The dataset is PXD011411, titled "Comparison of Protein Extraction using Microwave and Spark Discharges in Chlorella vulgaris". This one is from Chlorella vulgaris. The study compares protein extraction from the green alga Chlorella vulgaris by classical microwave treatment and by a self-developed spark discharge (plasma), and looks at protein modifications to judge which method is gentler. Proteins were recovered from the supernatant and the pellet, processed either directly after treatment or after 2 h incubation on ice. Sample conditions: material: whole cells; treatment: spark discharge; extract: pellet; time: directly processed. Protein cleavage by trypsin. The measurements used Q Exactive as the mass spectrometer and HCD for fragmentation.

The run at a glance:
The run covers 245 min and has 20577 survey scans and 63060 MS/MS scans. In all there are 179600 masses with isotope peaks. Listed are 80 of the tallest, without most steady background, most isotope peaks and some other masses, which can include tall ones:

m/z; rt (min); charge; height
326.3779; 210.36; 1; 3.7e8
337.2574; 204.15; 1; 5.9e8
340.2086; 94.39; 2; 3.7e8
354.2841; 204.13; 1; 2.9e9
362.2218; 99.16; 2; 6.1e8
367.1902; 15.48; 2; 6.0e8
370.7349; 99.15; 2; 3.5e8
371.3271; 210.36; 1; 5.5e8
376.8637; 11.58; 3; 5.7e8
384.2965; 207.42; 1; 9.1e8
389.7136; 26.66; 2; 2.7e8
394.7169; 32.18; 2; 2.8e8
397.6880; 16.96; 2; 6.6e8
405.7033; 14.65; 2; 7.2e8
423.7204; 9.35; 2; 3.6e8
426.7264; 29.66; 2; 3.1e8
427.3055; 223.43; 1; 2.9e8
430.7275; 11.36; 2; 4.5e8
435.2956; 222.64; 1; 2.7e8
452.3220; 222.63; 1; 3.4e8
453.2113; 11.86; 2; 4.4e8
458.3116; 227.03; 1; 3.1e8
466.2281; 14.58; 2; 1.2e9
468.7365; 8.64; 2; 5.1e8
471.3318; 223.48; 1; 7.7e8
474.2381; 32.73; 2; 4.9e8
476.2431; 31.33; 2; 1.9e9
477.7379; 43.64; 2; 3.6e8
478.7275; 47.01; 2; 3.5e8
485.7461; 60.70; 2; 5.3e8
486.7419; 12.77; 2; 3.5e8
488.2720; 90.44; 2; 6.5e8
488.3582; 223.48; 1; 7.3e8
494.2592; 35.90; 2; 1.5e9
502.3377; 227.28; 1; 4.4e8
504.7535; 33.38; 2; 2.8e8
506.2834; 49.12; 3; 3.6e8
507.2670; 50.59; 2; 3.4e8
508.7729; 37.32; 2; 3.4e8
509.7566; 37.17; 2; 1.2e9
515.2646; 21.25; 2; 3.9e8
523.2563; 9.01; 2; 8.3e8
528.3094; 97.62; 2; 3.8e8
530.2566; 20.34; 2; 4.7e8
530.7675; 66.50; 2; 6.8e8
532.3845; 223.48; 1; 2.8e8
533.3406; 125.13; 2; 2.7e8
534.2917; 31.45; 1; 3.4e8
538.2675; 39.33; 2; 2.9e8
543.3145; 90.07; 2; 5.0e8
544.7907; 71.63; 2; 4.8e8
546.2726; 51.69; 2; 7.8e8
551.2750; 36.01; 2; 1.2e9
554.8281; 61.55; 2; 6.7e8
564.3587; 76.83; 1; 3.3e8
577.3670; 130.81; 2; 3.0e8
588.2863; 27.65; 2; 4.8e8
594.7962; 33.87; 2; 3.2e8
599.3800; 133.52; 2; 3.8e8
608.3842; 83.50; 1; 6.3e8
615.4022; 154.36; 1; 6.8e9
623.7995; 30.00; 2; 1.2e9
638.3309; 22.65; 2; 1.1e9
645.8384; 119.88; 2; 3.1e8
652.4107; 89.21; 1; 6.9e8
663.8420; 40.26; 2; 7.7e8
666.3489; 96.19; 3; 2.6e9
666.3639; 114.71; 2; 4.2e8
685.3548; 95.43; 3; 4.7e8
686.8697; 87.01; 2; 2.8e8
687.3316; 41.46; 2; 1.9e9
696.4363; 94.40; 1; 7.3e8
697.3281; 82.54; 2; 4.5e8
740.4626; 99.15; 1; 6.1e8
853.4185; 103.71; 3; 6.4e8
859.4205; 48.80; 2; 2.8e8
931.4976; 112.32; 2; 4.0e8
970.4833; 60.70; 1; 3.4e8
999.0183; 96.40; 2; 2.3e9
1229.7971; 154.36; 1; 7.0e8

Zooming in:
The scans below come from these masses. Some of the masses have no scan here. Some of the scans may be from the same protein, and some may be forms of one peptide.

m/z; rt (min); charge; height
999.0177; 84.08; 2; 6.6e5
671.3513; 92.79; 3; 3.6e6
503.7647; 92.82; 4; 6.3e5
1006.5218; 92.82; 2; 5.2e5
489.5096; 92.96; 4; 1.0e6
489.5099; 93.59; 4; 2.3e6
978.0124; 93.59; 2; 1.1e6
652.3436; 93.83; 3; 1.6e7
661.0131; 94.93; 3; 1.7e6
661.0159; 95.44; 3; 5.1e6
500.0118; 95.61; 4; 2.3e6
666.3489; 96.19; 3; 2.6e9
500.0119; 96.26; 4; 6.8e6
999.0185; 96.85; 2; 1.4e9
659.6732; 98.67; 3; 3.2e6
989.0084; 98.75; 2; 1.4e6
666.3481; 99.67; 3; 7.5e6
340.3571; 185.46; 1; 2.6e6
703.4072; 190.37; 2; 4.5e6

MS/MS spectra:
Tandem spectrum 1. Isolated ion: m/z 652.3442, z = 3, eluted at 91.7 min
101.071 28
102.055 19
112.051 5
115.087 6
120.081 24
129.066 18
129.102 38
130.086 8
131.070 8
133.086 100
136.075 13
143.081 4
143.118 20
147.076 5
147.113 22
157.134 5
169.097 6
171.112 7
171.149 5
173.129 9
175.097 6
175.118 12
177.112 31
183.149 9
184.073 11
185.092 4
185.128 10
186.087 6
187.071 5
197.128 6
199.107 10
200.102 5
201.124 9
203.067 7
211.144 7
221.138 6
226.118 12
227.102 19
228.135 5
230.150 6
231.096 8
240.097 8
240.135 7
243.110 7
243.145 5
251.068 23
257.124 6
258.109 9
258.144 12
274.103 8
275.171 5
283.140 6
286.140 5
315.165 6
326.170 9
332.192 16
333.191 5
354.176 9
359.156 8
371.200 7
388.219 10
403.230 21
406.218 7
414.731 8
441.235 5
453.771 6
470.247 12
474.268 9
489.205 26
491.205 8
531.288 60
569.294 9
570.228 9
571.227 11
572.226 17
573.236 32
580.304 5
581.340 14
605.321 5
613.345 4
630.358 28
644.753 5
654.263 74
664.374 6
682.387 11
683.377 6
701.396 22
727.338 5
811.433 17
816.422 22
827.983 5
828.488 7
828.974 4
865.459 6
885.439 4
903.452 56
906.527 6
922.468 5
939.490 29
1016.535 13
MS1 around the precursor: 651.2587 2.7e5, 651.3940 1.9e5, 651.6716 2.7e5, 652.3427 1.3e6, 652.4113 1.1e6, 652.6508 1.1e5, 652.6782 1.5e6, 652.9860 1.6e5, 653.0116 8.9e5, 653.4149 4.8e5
Interpretation: AGNKPITEQISDAVGAAGQK
Match confidence: firm, 99%
From: Antifreeze protein (hiC12, Q9SLP7)
Fragment matches:
147.113  y1
275.171  y2
332.192  y3
403.230  y4
474.268  y5
531.288  y6
630.358  y7
701.396  y8
816.422  y9
903.452  y10
1016.535  y11
129.066  b2
243.110  b3
371.200  b4
581.340  b6
682.387  b7
811.433  b8
406.218  b8++
939.490  b9
470.247  b9++
129.102  y1-H2O
130.086  y1-NH3
258.144  y2-NH3
315.165  y3-NH3
885.439  y10-H2O
354.176  b4-NH3
226.118  b5-NH3++
664.374  b7-H2O
922.468  b9-NH3
101.071  a2
200.102  int(GAA)
228.135  int(AVG)
257.124  int(AGQ)
274.103  int(SDA)
286.140  int(DAV)
359.156  int(TEQ)
441.235  int(PITE)
569.294  int(PITEQ)
102.055  immonium E

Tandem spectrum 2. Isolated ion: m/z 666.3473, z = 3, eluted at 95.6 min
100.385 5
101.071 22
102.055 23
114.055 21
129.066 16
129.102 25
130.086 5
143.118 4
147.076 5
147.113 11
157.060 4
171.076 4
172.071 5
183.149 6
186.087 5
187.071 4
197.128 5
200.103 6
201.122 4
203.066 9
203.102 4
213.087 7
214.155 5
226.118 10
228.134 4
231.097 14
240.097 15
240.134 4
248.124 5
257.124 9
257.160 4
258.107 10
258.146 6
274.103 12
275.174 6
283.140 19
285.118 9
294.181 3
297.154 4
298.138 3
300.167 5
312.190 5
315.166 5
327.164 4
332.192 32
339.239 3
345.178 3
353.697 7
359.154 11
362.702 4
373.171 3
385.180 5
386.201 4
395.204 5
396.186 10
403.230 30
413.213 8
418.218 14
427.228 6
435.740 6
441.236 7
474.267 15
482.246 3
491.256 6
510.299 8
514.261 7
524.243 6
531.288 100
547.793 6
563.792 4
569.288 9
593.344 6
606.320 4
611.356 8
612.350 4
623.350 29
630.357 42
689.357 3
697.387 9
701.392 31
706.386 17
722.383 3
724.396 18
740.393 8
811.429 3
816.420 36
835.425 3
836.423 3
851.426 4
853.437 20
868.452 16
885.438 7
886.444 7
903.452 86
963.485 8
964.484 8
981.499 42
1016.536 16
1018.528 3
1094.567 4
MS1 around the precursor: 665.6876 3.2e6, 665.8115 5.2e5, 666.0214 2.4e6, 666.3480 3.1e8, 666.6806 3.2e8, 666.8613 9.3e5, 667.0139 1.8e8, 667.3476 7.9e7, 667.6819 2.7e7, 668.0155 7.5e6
Compared with scan 1, the neutral mass is about 42.01 Da heavier. Shared peaks include scan 1's y4, y5, y6, y7, y8, y9, y10 and y11. Shifted by that mass: scan 1's b2 to 171.076, b3 to 285.118, b4 to 413.213, b6 to 623.350, b7 to 724.396.
Interpretation: (+42.01)-AGNKPITEQISDAVGAAGQK
Match confidence: firm, 99%
From: Antifreeze protein (hiC12, Q9SLP7)
Fragment matches:
147.113  y1
275.174  y2
332.192  y3
403.230  y4
474.267  y5
531.288  y6
630.357  y7
701.392  y8
816.420  y9
903.452  y10
1016.536  y11
114.055  b1
171.076  b2
285.118  b3
413.213  b4
623.350  b6
724.396  b7
362.702  b7++
853.437  b8
427.228  b8++
981.499  b9
491.256  b9++
547.793  b10++
129.102  y1-H2O
130.086  y1-NH3
257.160  y2-H2O
258.146  y2-NH3
315.166  y3-NH3
386.201  y4-NH3
514.261  y6-NH3
885.438  y10-H2O
563.792  y12-H2O++
395.204  b4-H2O
396.186  b4-NH3
606.320  b6-NH3
706.386  b7-H2O
353.697  b7-H2O++
835.425  b8-H2O
418.218  b8-H2O++
963.485  b9-H2O
482.246  b9-H2O++
257.124  a3
129.066  int(GA)
172.071  int(GN)
186.087  int(GQ)
187.071  int(DA)
200.103  int(GAA)
201.122  int(IS)
203.066  int(SD)
203.102  int(TE-CO)
213.087  int(TE-H2O)
228.134  int(AVG)
231.097  int(TE)
240.097  int(EQ-H2O)
258.107  int(EQ)
274.103  int(SDA)
294.181  int(PIT-H2O)
300.167  int(GNK)
312.190  int(PIT)
339.239  int(KPI)
359.154  int(TEQ)
373.171  int(SDAV)
441.236  int(PITE)
569.288  int(PITEQ)
101.071  immonium Q
102.055  immonium E
836.423  b8-H2O 13C
886.444  y10-H2O 13C
964.484  b9-H2O 13C

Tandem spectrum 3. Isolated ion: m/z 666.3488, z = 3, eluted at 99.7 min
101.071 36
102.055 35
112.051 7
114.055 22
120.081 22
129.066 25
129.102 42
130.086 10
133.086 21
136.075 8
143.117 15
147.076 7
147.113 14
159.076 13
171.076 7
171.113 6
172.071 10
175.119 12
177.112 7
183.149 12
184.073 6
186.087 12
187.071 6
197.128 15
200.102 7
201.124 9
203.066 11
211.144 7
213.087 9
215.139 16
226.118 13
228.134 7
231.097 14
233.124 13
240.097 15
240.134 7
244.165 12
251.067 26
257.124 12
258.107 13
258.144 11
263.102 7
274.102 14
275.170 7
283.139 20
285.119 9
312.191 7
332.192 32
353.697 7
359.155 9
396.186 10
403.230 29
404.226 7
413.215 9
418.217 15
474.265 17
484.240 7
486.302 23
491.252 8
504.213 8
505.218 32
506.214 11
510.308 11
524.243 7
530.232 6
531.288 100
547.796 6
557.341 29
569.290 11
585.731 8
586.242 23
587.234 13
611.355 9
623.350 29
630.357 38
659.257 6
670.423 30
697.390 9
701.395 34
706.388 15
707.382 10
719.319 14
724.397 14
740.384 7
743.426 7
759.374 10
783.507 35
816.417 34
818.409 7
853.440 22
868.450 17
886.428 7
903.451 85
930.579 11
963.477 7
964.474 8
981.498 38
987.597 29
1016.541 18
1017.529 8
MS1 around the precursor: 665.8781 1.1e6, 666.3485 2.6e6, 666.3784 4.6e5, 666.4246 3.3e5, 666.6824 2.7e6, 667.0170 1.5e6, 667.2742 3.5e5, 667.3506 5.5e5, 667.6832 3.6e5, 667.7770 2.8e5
Same precursor as scan 2, but 4 min later. Shared peaks include scan 2's y4, y5, y6, y7, y8, y9, y10 and y11.
Interpretation: (+42.01)-AGNKPITEQISDAVGAAGQK
Match confidence: firm, 99%
From: Antifreeze protein (hiC12, Q9SLP7)
Fragment matches:
147.113  y1
275.170  y2
332.192  y3
403.230  y4
474.265  y5
531.288  y6
630.357  y7
701.395  y8
816.417  y9
903.451  y10
1016.541  y11
114.055  b1
171.076  b2
285.119  b3
413.215  b4
623.350  b6
724.397  b7
853.440  b8
981.498  b9
491.252  b9++
547.796  b10++
129.102  y1-H2O
130.086  y1-NH3
258.144  y2-NH3
886.428  y10-NH3
396.186  b4-NH3
706.388  b7-H2O
353.697  b7-H2O++
418.217  b8-H2O++
964.474  b9-NH3
257.124  a3
129.066  int(GA)
143.117  int(AV-CO)
159.076  int(DA-CO)
171.113  int(AV)
172.071  int(GN)
183.149  int(PI-CO)
186.087  int(GQ)
187.071  int(DA)
197.128  int(IT-H2O)
200.102  int(GAA)
201.124  int(IS)
203.066  int(SD)
211.144  int(PI)
213.087  int(TE-H2O)
215.139  int(IT)
228.134  int(AVG)
231.097  int(TE)
240.097  int(EQ-H2O)
258.107  int(EQ)
274.102  int(SDA)
312.191  int(PIT)
359.155  int(TEQ)
569.290  int(PITEQ)
101.071  immonium Q
102.055  immonium E

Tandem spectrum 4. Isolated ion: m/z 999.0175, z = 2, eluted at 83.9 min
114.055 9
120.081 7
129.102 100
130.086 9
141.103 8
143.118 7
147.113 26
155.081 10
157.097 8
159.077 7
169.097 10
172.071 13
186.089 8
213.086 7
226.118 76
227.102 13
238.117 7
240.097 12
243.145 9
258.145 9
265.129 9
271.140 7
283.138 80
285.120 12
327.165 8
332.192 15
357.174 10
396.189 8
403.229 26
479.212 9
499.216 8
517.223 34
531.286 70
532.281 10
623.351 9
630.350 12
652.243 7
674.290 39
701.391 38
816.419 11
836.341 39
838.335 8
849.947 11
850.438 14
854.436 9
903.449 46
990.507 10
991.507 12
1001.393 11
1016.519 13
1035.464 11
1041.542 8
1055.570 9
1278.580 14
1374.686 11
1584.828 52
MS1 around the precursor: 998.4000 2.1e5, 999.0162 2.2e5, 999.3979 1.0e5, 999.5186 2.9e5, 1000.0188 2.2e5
Same neutral mass as scan 2, in a different charge state, but 12 min earlier. The peaks in common include that scan's y3, y4, y6, y7, y8, y9, y10 and y11.
Interpretation: (+42.01)-AGNKPITEQISDAVGAAGQK
Match confidence: firm, 99%
From: Antifreeze protein (hiC12, Q9SLP7)
Fragment matches:
147.113  y1
332.192  y3
403.229  y4
531.286  y6
630.350  y7
701.391  y8
816.419  y9
903.449  y10
1016.519  y11
1374.686  y14
1584.828  y16
114.055  b1
285.120  b3
623.351  b6
129.102  y1-H2O
130.086  y1-NH3
258.145  y2-NH3
396.189  b4-NH3
990.507  prec-NH3++

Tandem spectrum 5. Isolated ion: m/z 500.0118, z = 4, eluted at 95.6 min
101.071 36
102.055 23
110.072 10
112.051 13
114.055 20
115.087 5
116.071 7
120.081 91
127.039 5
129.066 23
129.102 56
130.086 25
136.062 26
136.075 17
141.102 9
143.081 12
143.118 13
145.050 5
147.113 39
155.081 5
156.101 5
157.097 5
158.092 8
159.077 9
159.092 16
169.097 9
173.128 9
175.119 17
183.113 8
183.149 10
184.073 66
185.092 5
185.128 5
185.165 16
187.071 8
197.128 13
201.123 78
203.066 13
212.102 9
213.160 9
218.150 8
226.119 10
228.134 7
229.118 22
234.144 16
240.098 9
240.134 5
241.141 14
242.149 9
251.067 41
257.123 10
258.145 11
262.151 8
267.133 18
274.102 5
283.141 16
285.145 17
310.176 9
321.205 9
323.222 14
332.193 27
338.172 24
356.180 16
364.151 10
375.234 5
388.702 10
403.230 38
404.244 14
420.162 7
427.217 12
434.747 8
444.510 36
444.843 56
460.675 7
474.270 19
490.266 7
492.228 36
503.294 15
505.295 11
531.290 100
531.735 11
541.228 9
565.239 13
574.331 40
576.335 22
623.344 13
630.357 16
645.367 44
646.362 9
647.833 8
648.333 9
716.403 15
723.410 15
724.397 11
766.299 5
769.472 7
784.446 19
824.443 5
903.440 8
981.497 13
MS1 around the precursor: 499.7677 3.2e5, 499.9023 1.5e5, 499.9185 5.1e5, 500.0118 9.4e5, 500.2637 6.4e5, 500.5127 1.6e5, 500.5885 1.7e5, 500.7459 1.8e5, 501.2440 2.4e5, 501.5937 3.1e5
Same neutral mass as scan 2, at another charge and at about the same time. Shared peaks include scan 2's b9, y1, y3, y4, y5, y6, y7 and y10.
Interpretation: (+42.01)-AGNKPITEQISDAVGAAGQK
Match confidence: firm, 99%
From: Antifreeze protein (hiC12, Q9SLP7)
Fragment matches:
147.113  y1
332.193  y3
403.230  y4
474.270  y5
531.290  y6
630.357  y7
903.440  y10
114.055  b1
623.344  b6
724.397  b7
427.217  b8++
981.497  b9
129.102  y1-H2O
130.086  y1-NH3
258.145  y2-NH3
143.081  a2
257.123  a3
228.134  int(AVG)
274.102  int(SDA)
101.071  immonium Q
102.055  immonium E

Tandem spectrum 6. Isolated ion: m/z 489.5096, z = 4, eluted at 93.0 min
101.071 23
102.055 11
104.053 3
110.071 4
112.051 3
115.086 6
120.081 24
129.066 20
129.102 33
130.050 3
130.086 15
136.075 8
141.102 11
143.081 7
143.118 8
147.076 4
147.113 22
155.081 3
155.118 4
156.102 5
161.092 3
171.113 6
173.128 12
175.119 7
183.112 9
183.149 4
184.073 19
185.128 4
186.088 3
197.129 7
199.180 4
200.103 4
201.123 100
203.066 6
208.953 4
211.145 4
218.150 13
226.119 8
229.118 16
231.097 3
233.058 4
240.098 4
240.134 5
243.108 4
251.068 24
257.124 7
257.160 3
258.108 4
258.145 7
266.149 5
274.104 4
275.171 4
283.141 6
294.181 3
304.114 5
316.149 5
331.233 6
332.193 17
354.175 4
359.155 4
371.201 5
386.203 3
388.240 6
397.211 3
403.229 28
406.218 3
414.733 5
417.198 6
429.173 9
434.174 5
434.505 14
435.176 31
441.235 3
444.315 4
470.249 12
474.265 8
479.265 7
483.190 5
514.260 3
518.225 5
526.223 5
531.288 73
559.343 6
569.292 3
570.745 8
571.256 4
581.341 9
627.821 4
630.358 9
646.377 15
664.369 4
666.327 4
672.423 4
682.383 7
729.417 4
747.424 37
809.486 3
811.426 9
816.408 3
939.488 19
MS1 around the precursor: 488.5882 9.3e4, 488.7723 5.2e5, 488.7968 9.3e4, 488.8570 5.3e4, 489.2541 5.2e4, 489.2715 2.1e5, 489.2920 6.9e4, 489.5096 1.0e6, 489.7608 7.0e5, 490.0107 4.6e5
Same neutral mass as scan 1, at another charge. Recurring here: that scan's b9++, y1, y2, y3, y4, y5, y6 and y7.
Interpretation: AGNKPITEQISDAVGAAGQK
Match confidence: firm, 99%
From: Antifreeze protein (hiC12, Q9SLP7)
Fragment matches:
147.113  y1
275.171  y2
332.193  y3
403.229  y4
474.265  y5
531.288  y6
266.149  y6++
630.358  y7
129.066  b2
243.108  b3
371.201  b4
581.341  b6
682.383  b7
811.426  b8
406.218  b8++
939.488  b9
470.249  b9++
627.821  b12++
129.102  y1-H2O
130.086  y1-NH3
257.160  y2-H2O
258.145  y2-NH3
386.203  y4-NH3
514.260  y6-NH3
354.175  b4-NH3
226.119  b5-NH3++
664.369  b7-H2O
397.211  b8-H2O++
101.071  a2
200.103  int(GAA)
257.124  int(AGQ)
274.104  int(SDA)
316.149  int(ISD)
359.155  int(TEQ)
441.235  int(PITE)
569.292  int(PITEQ)
102.055  immonium E

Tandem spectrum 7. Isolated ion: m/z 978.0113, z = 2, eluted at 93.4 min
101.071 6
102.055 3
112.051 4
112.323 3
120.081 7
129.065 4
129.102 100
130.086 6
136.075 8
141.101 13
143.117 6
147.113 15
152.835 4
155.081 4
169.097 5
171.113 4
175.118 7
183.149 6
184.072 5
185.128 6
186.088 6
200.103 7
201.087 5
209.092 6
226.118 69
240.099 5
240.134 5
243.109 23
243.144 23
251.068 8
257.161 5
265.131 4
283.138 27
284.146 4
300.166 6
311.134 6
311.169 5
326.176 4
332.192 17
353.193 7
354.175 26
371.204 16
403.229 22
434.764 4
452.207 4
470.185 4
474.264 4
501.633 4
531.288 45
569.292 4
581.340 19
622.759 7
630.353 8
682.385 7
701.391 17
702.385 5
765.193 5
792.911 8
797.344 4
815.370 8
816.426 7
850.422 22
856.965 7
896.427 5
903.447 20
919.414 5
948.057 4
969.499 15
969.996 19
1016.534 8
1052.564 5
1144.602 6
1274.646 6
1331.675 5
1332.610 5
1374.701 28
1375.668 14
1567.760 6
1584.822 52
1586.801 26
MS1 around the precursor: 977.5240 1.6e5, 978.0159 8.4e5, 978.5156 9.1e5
Same neutral mass as scan 6, in a different charge state and at about the same time. The peaks in common include scan 6's b6, b7, y1, y3, y4, y5, y6 and y7.
Interpretation: AGNKPITEQISDAVGAAGQK
Match confidence: firm, 99%
From: Antifreeze protein (hiC12, Q9SLP7)
Fragment matches:
147.113  y1
332.192  y3
403.229  y4
474.264  y5
531.288  y6
630.353  y7
701.391  y8
816.426  y9
903.447  y10
1016.534  y11
1144.602  y12
1374.701  y14
1584.822  y16
792.911  y16++
856.965  y17++
129.065  b2
243.109  b3
371.204  b4
581.340  b6
682.385  b7
1052.564  b10
129.102  y1-H2O
130.086  y1-NH3
257.161  y2-H2O
353.193  b4-H2O
354.175  b4-NH3
101.071  a2
969.499  prec-NH3++
143.117  int(AV-CO)
171.113  int(AV)
186.088  int(GQ)
200.103  int(GAA)
243.144  int(NK)
300.166  int(GNK)
569.292  int(PITEQ)
102.055  immonium E
969.996  prec-NH3++ 13C

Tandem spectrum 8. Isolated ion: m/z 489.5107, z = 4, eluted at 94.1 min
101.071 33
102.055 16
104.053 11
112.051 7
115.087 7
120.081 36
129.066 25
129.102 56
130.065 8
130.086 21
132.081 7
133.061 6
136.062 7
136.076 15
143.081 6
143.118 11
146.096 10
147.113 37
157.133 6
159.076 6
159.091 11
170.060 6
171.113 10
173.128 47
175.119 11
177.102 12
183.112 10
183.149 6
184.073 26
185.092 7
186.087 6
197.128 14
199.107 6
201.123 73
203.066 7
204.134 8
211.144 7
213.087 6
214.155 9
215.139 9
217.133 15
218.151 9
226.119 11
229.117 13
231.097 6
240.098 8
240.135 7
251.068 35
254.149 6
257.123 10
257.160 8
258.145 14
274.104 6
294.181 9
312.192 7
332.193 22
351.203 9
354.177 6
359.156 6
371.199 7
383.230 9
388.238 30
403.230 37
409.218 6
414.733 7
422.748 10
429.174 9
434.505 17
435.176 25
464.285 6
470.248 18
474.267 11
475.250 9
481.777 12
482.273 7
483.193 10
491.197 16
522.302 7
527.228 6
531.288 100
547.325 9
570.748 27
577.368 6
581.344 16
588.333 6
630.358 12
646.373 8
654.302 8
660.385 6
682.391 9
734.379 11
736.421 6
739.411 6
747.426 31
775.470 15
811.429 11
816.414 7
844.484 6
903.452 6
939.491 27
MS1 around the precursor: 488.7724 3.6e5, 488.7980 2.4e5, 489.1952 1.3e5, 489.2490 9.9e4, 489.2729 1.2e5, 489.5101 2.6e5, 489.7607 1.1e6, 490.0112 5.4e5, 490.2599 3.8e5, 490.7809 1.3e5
Same neutral mass as scan 1, at another charge, but 2 min later. The peaks in common include scan 1's y1, y3, y4, y5, y6, y7, y9 and y10.
Interpretation: AGNKPITEQISDAVGAAGQK
Match confidence: firm, 99%
From: Antifreeze protein (hiC12, Q9SLP7)
Fragment matches:
147.113  y1
332.193  y3
403.230  y4
474.267  y5
531.288  y6
630.358  y7
351.203  y8++
816.414  y9
903.452  y10
129.066  b2
371.199  b4
581.344  b6
682.391  b7
811.429  b8
939.491  b9
470.248  b9++
129.102  y1-H2O
130.086  y1-NH3
257.160  y2-H2O
258.145  y2-NH3
354.177  b4-NH3
177.102  b4-H2O++
226.119  b5-NH3++
101.071  a2
257.123  int(AGQ)
274.104  int(SDA)
294.181  int(PIT-H2O)
312.192  int(PIT)
359.156  int(TEQ)
102.055  immonium E

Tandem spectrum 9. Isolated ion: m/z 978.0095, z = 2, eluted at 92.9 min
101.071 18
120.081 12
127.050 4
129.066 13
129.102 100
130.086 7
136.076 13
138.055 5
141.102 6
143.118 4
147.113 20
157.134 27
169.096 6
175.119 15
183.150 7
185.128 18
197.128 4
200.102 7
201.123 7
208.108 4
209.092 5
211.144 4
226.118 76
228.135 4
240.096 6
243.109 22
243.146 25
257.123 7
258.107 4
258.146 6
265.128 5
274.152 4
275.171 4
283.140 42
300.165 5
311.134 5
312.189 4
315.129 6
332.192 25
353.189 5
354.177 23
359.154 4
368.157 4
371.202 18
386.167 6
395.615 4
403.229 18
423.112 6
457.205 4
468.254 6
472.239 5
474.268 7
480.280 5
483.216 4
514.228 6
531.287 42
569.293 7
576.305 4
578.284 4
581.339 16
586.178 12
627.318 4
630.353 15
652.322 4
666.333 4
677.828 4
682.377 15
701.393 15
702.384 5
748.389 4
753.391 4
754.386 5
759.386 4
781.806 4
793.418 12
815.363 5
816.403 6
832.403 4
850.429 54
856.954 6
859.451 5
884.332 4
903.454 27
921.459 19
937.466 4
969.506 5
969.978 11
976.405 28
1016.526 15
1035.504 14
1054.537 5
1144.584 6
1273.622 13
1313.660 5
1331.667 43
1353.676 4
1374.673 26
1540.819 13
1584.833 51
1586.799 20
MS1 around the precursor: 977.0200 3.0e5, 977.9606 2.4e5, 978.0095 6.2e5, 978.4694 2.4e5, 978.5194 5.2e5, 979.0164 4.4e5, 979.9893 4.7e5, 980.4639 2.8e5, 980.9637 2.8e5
Same precursor as scan 7. Recurring here: that scan's y7, y8, y10, y11, y12, y14, y16 and y17++.
Interpretation: AGNKPITEQISDAVGAAGQK
Match confidence: firm, 99%
From: Antifreeze protein (hiC12, Q9SLP7)
Fragment matches:
147.113  y1
275.171  y2
332.192  y3
403.229  y4
474.268  y5
531.287  y6
630.353  y7
701.393  y8
903.454  y10
1016.526  y11
1144.584  y12
1273.622  y13
1374.673  y14
1584.833  y16
856.954  y17++
129.066  b2
243.109  b3
371.202  b4
468.254  b5
581.339  b6
682.377  b7
129.102  y1-H2O
130.086  y1-NH3
258.146  y2-NH3
353.189  b4-H2O
354.177  b4-NH3
793.418  b8-H2O
101.071  a2
969.506  prec-NH3++
200.102  int(GAA)
228.135  int(AVG)
257.123  int(AGQ)
300.165  int(GNK)
312.189  int(PIT)
359.154  int(TEQ)
472.239  int(ITEQ)
569.293  int(PITEQ)

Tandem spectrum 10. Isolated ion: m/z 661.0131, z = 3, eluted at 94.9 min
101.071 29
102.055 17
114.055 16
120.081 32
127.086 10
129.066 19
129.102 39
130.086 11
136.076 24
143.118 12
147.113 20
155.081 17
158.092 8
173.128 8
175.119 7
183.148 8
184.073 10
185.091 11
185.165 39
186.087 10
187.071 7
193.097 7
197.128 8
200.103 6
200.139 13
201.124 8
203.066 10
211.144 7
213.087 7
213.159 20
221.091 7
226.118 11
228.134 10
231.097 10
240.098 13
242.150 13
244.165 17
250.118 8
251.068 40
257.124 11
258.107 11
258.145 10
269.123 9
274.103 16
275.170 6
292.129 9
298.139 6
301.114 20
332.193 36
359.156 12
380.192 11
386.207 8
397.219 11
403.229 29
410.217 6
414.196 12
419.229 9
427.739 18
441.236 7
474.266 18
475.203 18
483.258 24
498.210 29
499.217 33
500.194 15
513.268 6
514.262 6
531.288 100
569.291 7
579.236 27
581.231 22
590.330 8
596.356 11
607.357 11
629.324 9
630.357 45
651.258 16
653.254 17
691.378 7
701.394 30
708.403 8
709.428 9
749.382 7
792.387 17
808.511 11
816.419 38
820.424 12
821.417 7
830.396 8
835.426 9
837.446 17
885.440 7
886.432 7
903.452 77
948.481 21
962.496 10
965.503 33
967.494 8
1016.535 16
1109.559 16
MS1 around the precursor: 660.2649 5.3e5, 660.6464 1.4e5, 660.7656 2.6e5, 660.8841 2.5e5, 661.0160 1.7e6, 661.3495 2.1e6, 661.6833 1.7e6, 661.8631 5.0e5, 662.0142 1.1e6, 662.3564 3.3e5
Compared with scan 8, the neutral mass is about 26.00 Da heavier. Shared peaks include scan 8's y1, y3, y4, y5, y6, y7, y9 and y10. Moved by the same mass, divided by the ion's charge: that scan's b6 to 607.357, b7 to 708.403, b8 to 837.446, b9 to 965.503, b9++ to 483.258.
Interpretation: (+26.02)-AGNKPITEQISDAVGAAGQK
Match confidence: fair, 80%
Runners-up: other - speculative, 20%
From: Antifreeze protein (hiC12, Q9SLP7), if the peptide is right
Fragment matches:
147.113  y1
275.170  y2
332.193  y3
403.229  y4
474.266  y5
531.288  y6
630.357  y7
701.394  y8
816.419  y9
903.452  y10
1016.535  y11
155.081  b2
269.123  b3
397.219  b4
607.357  b6
708.403  b7
837.446  b8
419.229  b8++
965.503  b9
483.258  b9++
129.102  y1-H2O
130.086  y1-NH3
258.145  y2-NH3
386.207  y4-NH3
514.262  y6-NH3
885.440  y10-H2O
886.432  y10-NH3
380.192  b4-NH3
590.330  b6-NH3
691.378  b7-NH3
820.424  b8-NH3
410.217  b8-H2O++
948.481  b9-NH3
127.086  a2
129.066  int(GA)
158.092  int(GQ-CO)
173.128  int(IS-CO)
183.148  int(PI-CO)
186.087  int(GQ)
187.071  int(DA)
200.103  int(GAA)
201.124  int(IS)
203.066  int(SD)
211.144  int(PI)
213.087  int(TE-H2O)
228.134  int(AVG)
231.097  int(TE)
240.098  int(EQ-H2O)
242.150  int(QI)
257.124  int(AGQ)
258.107  int(EQ)
274.103  int(SDA)
359.156  int(TEQ)
441.236  int(PITE)
569.291  int(PITEQ)
101.071  immonium Q
102.055  immonium E

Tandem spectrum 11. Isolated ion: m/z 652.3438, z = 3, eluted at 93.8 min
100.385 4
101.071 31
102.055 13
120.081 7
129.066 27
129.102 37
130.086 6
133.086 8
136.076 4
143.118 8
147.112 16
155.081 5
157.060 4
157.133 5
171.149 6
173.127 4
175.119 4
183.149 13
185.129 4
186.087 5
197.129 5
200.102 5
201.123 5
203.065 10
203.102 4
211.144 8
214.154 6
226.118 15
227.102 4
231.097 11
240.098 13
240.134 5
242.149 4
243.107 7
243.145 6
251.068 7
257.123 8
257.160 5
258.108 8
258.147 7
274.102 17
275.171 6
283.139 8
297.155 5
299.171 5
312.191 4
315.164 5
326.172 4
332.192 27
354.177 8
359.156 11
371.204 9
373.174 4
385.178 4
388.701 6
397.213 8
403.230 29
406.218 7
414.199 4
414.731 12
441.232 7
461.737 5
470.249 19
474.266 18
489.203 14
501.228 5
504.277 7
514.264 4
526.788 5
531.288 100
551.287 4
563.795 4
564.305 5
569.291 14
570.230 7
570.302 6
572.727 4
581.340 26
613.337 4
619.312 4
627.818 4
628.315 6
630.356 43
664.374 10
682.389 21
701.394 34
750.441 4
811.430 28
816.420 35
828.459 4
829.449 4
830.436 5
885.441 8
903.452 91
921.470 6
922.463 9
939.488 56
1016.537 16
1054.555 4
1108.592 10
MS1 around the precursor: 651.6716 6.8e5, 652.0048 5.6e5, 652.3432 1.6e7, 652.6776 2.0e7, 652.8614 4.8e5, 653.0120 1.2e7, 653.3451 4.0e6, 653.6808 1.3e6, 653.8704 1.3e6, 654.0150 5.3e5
The same neutral mass as scan 6, at another charge. The peaks in common include that scan's b12++, y1, y2, y3, y4, y5, y6 and y7.
Interpretation: AGNKPITEQISDAVGAAGQK
Match confidence: firm, 99%
From: Antifreeze protein (hiC12, Q9SLP7)
Fragment matches:
147.112  y1
275.171  y2
332.192  y3
403.230  y4
474.266  y5
531.288  y6
630.356  y7
701.394  y8
816.420  y9
903.452  y10
1016.537  y11
129.066  b2
243.107  b3
371.204  b4
581.340  b6
682.389  b7
811.430  b8
406.218  b8++
939.488  b9
470.249  b9++
526.788  b10++
570.302  b11++
627.818  b12++
129.102  y1-H2O
130.086  y1-NH3
257.160  y2-H2O
258.147  y2-NH3
315.164  y3-NH3
514.264  y6-NH3
885.441  y10-H2O
563.795  y12-H2O++
628.315  y13-H2O++
354.177  b4-NH3
226.118  b5-NH3++
664.374  b7-H2O
397.213  b8-H2O++
921.470  b9-H2O
922.463  b9-NH3
461.737  b9-NH3++
619.312  b12-NH3++
101.071  a2
173.127  int(IS-CO)
183.149  int(PI-CO)
186.087  int(GQ)
200.102  int(GAA)
201.123  int(IS)
203.065  int(SD)
203.102  int(TE-CO)
211.144  int(PI)
214.154  int(QI-CO)
231.097  int(TE)
240.098  int(EQ-H2O)
242.149  int(QI)
243.145  int(NK)
257.123  int(AGQ)
258.108  int(EQ)
274.102  int(SDA)
299.171  int(AVGA)
312.191  int(PIT)
359.156  int(TEQ)
373.174  int(SDAV)
441.232  int(PITE)
569.291  int(PITEQ)
102.055  immonium E

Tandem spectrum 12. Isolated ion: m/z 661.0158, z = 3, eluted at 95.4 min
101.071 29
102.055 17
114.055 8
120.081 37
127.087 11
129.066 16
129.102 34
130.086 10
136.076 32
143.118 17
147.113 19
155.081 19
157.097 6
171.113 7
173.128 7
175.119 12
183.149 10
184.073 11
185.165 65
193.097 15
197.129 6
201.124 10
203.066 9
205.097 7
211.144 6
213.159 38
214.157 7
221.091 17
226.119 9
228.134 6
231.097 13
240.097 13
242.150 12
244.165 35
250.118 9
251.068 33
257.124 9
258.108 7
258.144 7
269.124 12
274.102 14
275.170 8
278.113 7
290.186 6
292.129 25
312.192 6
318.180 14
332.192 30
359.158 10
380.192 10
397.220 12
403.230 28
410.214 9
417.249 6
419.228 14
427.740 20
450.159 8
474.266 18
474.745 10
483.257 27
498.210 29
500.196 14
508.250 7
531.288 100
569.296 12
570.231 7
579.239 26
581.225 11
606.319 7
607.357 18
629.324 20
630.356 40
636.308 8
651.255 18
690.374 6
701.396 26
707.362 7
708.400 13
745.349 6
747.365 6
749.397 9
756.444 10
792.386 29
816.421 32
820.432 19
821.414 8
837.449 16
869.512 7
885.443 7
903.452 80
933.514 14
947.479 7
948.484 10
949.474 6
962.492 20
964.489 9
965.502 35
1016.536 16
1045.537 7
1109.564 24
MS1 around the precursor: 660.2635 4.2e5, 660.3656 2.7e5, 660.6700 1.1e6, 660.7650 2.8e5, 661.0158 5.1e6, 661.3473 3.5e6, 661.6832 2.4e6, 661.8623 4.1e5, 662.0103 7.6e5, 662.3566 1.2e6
Against scan 8, the neutral mass is about 26.01 Da heavier. The peaks in common include scan 8's y1, y3, y4, y5, y6, y7, y9 and y10. Shifted by that mass: scan 8's b2 to 155.081, b4 to 397.220, b6 to 607.357, b7 to 708.400, b8 to 837.449.
Interpretation: (+26.02)-AGNKPITEQISDAVGAAGQK
Match confidence: good, 85%
Runners-up: other - speculative, 15%
From: Antifreeze protein (hiC12, Q9SLP7)
Fragment matches:
147.113  y1
275.170  y2
332.192  y3
403.230  y4
474.266  y5
531.288  y6
630.356  y7
701.396  y8
816.421  y9
903.452  y10
1016.536  y11
155.081  b2
269.124  b3
397.220  b4
607.357  b6
708.400  b7
837.449  b8
419.228  b8++
965.502  b9
483.257  b9++
129.102  y1-H2O
130.086  y1-NH3
258.144  y2-NH3
885.443  y10-H2O
380.192  b4-NH3
948.484  b9-NH3
474.745  b9-NH3++
127.087  a2
228.134  int(AVG)
257.124  int(AGQ)
274.102  int(SDA)
312.192  int(PIT)
359.158  int(TEQ)
569.296  int(PITEQ)
101.071  immonium Q
102.055  immonium E

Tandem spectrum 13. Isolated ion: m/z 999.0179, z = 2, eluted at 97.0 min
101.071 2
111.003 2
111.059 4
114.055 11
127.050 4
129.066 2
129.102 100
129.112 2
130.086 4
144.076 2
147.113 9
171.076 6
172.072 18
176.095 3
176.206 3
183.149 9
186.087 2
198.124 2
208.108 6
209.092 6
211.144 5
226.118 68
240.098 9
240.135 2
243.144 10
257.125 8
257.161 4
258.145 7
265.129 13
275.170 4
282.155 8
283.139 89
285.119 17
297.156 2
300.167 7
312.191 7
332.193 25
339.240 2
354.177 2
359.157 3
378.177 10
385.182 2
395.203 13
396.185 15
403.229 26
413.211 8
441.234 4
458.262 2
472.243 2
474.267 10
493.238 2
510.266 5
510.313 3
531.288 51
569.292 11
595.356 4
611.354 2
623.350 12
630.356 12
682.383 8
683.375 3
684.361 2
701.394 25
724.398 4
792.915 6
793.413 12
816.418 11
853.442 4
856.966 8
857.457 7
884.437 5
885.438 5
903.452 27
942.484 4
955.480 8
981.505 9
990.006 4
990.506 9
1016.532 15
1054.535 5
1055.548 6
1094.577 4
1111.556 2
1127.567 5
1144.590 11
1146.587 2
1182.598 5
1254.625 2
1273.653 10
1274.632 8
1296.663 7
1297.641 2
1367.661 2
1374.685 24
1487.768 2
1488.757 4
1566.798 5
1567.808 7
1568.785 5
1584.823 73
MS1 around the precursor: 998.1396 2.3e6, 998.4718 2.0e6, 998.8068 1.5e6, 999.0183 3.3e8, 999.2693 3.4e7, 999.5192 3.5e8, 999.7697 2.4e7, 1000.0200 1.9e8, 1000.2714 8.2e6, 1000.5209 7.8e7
The same precursor as scan 4, but 13 min later. The peaks in common include scan 4's y6, y7, y8, y9, y10, y11, y14 and y16.
Interpretation: (+42.01)-AGNKPITEQISDAVGAAGQK
Match confidence: firm, 99%
From: Antifreeze protein (hiC12, Q9SLP7)
Fragment matches:
147.113  y1
275.170  y2
332.193  y3
403.229  y4
474.267  y5
531.288  y6
630.356  y7
701.394  y8
816.418  y9
903.452  y10
1016.532  y11
1144.590  y12
1374.685  y14
1487.768  y15
1584.823  y16
792.915  y16++
856.966  y17++
942.484  y19++
114.055  b1
171.076  b2
285.119  b3
413.211  b4
510.266  b5
623.350  b6
724.398  b7
853.442  b8
981.505  b9
1094.577  b10
129.102  y1-H2O
130.086  y1-NH3
257.161  y2-H2O
258.145  y2-NH3
684.361  y8-NH3
885.438  y10-H2O
1127.567  y12-NH3
1566.798  y16-H2O
1567.808  y16-NH3
395.203  b4-H2O
396.185  b4-NH3
493.238  b5-NH3
257.125  a3
595.356  a6
990.006  prec-H2O++
990.506  prec-NH3++
129.066  int(GA)
144.076  int(GN-CO)
172.072  int(GN)
183.149  int(PI-CO)
186.087  int(GQ)
211.144  int(PI)
243.144  int(NK)
300.167  int(GNK)
312.191  int(PIT)
339.240  int(KPI)
359.157  int(TEQ)
441.234  int(PITE)
472.243  int(ITEQ)
569.292  int(PITEQ)
101.071  immonium Q

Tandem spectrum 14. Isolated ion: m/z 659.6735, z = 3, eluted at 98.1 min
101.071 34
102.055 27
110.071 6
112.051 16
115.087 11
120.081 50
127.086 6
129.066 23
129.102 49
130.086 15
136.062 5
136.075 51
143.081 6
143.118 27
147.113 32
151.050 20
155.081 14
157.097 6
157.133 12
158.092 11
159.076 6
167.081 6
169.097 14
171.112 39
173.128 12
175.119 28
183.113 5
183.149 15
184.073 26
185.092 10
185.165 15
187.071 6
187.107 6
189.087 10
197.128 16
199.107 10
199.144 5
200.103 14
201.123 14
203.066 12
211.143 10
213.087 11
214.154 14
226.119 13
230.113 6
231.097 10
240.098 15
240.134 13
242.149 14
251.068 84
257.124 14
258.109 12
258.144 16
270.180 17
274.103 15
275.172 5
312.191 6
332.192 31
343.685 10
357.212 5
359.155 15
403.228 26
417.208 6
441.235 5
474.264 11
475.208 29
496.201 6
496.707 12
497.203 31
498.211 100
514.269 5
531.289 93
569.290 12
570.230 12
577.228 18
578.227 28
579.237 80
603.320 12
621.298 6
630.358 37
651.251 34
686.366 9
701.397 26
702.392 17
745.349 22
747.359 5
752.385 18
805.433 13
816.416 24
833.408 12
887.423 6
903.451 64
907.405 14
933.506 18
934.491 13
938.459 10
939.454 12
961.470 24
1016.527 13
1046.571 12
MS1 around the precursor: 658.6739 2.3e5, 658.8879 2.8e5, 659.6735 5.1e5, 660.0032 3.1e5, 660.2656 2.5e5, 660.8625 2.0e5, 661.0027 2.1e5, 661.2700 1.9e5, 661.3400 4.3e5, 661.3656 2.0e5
Against scan 8, the neutral mass is about 21.98 Da heavier. The peaks in common include scan 8's y1, y3, y4, y5, y6, y7, y9 and y10. Shifted by that mass: that scan's b8 to 833.408, b9 to 961.470.
Interpretation: AGNKPITEQISDAVGAAGQK and a sodium ion in place of a proton (+21.982 Da), position not fixed by the fragments
Match confidence: good, 90%
From: Antifreeze protein (hiC12, Q9SLP7)
Fragment matches:
147.113  y1
275.172  y2
332.192  y3
403.228  y4
474.264  y5
531.289  y6
630.358  y7
701.397  y8
816.416  y9
903.451  y10
1016.527  y11
129.066  b2
833.408  b8
417.208  b8++
961.470  b9
752.385  b15++
129.102  y1-H2O
130.086  y1-NH3
258.144  y2-NH3
514.269  y6-NH3
226.119  b5-NH3++
101.071  a2
200.103  int(GAA)
257.124  int(AGQ)
274.103  int(SDA)
312.191  int(PIT)

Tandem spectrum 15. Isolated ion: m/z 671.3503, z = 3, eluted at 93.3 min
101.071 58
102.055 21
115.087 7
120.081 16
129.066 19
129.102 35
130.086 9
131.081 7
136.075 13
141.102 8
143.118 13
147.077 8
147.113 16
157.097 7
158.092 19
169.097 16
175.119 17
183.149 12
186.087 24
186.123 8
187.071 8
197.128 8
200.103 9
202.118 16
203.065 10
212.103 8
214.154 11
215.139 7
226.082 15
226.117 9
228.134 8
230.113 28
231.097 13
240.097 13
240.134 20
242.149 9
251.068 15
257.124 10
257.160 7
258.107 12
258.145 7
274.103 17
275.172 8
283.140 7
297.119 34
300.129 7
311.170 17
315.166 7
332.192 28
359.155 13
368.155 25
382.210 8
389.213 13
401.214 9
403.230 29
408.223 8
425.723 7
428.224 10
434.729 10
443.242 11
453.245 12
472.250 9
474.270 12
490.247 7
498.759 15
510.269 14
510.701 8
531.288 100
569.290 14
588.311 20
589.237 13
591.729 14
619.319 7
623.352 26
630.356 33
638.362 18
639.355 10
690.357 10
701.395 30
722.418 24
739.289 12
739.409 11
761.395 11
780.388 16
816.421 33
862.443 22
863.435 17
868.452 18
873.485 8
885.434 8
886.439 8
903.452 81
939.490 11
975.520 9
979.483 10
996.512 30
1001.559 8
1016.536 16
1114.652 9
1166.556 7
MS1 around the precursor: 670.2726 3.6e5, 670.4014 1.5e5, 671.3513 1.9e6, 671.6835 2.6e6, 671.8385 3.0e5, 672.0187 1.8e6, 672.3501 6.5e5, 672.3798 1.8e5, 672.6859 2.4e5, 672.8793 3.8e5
Compared with scan 8, this peptide measures about 57.02 Da heavier. The peaks in common include that scan's y1, y3, y4, y5, y6, y7, y9 and y10. Moved by the same mass: scan 8's b2 to 186.087, b4 to 428.224, b6 to 638.362, b7 to 739.409, b8 to 868.452.
Interpretation: (+57.02)-AGNKPITEQISDAVGAAGQK
Match confidence: good, 85%
Runners-up: other - speculative, 15%
From: Antifreeze protein (hiC12, Q9SLP7)
Fragment matches:
147.113  y1
275.172  y2
332.192  y3
403.230  y4
202.118  y4++
474.270  y5
531.288  y6
630.356  y7
701.395  y8
816.421  y9
903.452  y10
1016.536  y11
129.066  b1
186.087  b2
300.129  b3
428.224  b4
638.362  b6
739.409  b7
868.452  b8
434.729  b8++
996.512  b9
498.759  b9++
129.102  y1-H2O
130.086  y1-NH3
257.160  y2-H2O
258.145  y2-NH3
315.166  y3-NH3
885.434  y10-H2O
311.170  b6-NH3++
425.723  b8-H2O++
979.483  b9-NH3
490.247  b9-NH3++
101.071  a1
158.092  a2
157.097  int(VG)
187.071  int(DA)
197.128  int(IT-H2O)
200.103  int(GAA)
203.065  int(SD)
214.154  int(QI-CO)
215.139  int(IT)
228.134  int(AVG)
230.113  int(EQ-CO)
231.097  int(TE)
240.097  int(EQ-H2O)
242.149  int(QI)
257.124  int(AGQ)
258.107  int(EQ)
274.103  int(SDA)
359.155  int(TEQ)
569.290  int(PITEQ)
102.055  immonium E
886.439  y10-H2O 13C

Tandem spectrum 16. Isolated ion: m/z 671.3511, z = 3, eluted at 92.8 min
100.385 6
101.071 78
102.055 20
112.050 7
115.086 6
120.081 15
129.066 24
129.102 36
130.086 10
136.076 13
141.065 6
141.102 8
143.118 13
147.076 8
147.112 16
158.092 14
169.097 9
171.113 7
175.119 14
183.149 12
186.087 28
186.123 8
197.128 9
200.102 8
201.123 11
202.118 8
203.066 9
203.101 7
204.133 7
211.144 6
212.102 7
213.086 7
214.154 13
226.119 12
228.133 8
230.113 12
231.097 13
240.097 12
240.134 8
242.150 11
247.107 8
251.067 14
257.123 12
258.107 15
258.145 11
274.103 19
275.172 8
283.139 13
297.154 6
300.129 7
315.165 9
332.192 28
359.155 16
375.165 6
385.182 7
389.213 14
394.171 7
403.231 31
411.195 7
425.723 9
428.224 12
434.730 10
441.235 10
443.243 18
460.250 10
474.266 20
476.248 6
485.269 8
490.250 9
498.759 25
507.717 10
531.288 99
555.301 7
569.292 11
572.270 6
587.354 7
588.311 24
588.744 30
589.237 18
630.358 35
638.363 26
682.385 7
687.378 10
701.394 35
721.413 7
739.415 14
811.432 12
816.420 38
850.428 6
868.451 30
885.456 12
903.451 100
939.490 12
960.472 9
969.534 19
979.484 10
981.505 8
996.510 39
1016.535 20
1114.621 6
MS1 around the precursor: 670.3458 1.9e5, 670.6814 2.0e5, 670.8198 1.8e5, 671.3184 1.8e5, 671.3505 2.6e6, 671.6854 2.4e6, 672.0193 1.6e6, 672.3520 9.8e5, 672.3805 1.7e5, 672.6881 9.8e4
The same precursor as scan 15. Shared peaks include that scan's y4++, y5, y6, y7, y8, y9, y10 and y11.
Interpretation: (+57.02)-AGNKPITEQISDAVGAAGQK
Match confidence: fair, 80%
Runners-up: other - speculative, 20%
From: Antifreeze protein (hiC12, Q9SLP7), if the peptide is right
Fragment matches:
147.112  y1
275.172  y2
332.192  y3
403.231  y4
202.118  y4++
474.266  y5
531.288  y6
630.358  y7
701.394  y8
816.420  y9
903.451  y10
1016.535  y11
129.066  b1
186.087  b2
300.129  b3
428.224  b4
638.363  b6
739.415  b7
868.451  b8
434.730  b8++
996.510  b9
498.759  b9++
555.301  b10++
129.102  y1-H2O
130.086  y1-NH3
258.145  y2-NH3
315.165  y3-NH3
411.195  b4-NH3
425.723  b8-H2O++
979.484  b9-NH3
490.250  b9-NH3++
101.071  a1
158.092  a2
143.118  int(AV-CO)
171.113  int(AV)
183.149  int(PI-CO)
200.102  int(GAA)
201.123  int(IS)
203.066  int(SD)
203.101  int(TE-CO)
211.144  int(PI)
213.086  int(TE-H2O)
214.154  int(QI-CO)
228.133  int(AVG)
230.113  int(EQ-CO)
231.097  int(TE)
240.097  int(EQ-H2O)
242.150  int(QI)
257.123  int(AGQ)
258.107  int(EQ)
274.103  int(SDA)
359.155  int(TEQ)
441.235  int(PITE)
569.292  int(PITEQ)
102.055  immonium E

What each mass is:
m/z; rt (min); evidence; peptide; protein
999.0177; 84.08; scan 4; (+42.01)-AGNKPITEQISDAVGAAGQK; hiC12
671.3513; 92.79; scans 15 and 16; (+57.02)-AGNKPITEQISDAVGAAGQK; hiC12
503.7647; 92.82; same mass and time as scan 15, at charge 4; (+57.02)-AGNKPITEQISDAVGAAGQK; hiC12
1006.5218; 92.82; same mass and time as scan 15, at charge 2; (+57.02)-AGNKPITEQISDAVGAAGQK; hiC12
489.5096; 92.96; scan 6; AGNKPITEQISDAVGAAGQK; hiC12
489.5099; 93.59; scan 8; AGNKPITEQISDAVGAAGQK; hiC12
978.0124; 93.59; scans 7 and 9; AGNKPITEQISDAVGAAGQK; hiC12
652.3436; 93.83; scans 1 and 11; AGNKPITEQISDAVGAAGQK; hiC12
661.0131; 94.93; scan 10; (+26.02)-AGNKPITEQISDAVGAAGQK (uncertain); hiC12, if the peptide is right
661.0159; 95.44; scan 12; (+26.02)-AGNKPITEQISDAVGAAGQK; hiC12
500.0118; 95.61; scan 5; (+42.01)-AGNKPITEQISDAVGAAGQK; hiC12
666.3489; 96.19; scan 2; (+42.01)-AGNKPITEQISDAVGAAGQK; hiC12
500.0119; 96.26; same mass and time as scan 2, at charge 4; (+42.01)-AGNKPITEQISDAVGAAGQK; hiC12
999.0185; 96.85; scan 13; (+42.01)-AGNKPITEQISDAVGAAGQK; hiC12
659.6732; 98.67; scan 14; AGNKPITEQISDAVGAAGQK with a sodium ion in place of a proton (+21.982 Da); the site is not settled; hiC12
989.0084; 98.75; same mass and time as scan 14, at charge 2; AGNKPITEQISDAVGAAGQK + a sodium ion in place of a proton (+21.982 Da) (site open); hiC12
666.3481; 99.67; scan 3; (+42.01)-AGNKPITEQISDAVGAAGQK; hiC12
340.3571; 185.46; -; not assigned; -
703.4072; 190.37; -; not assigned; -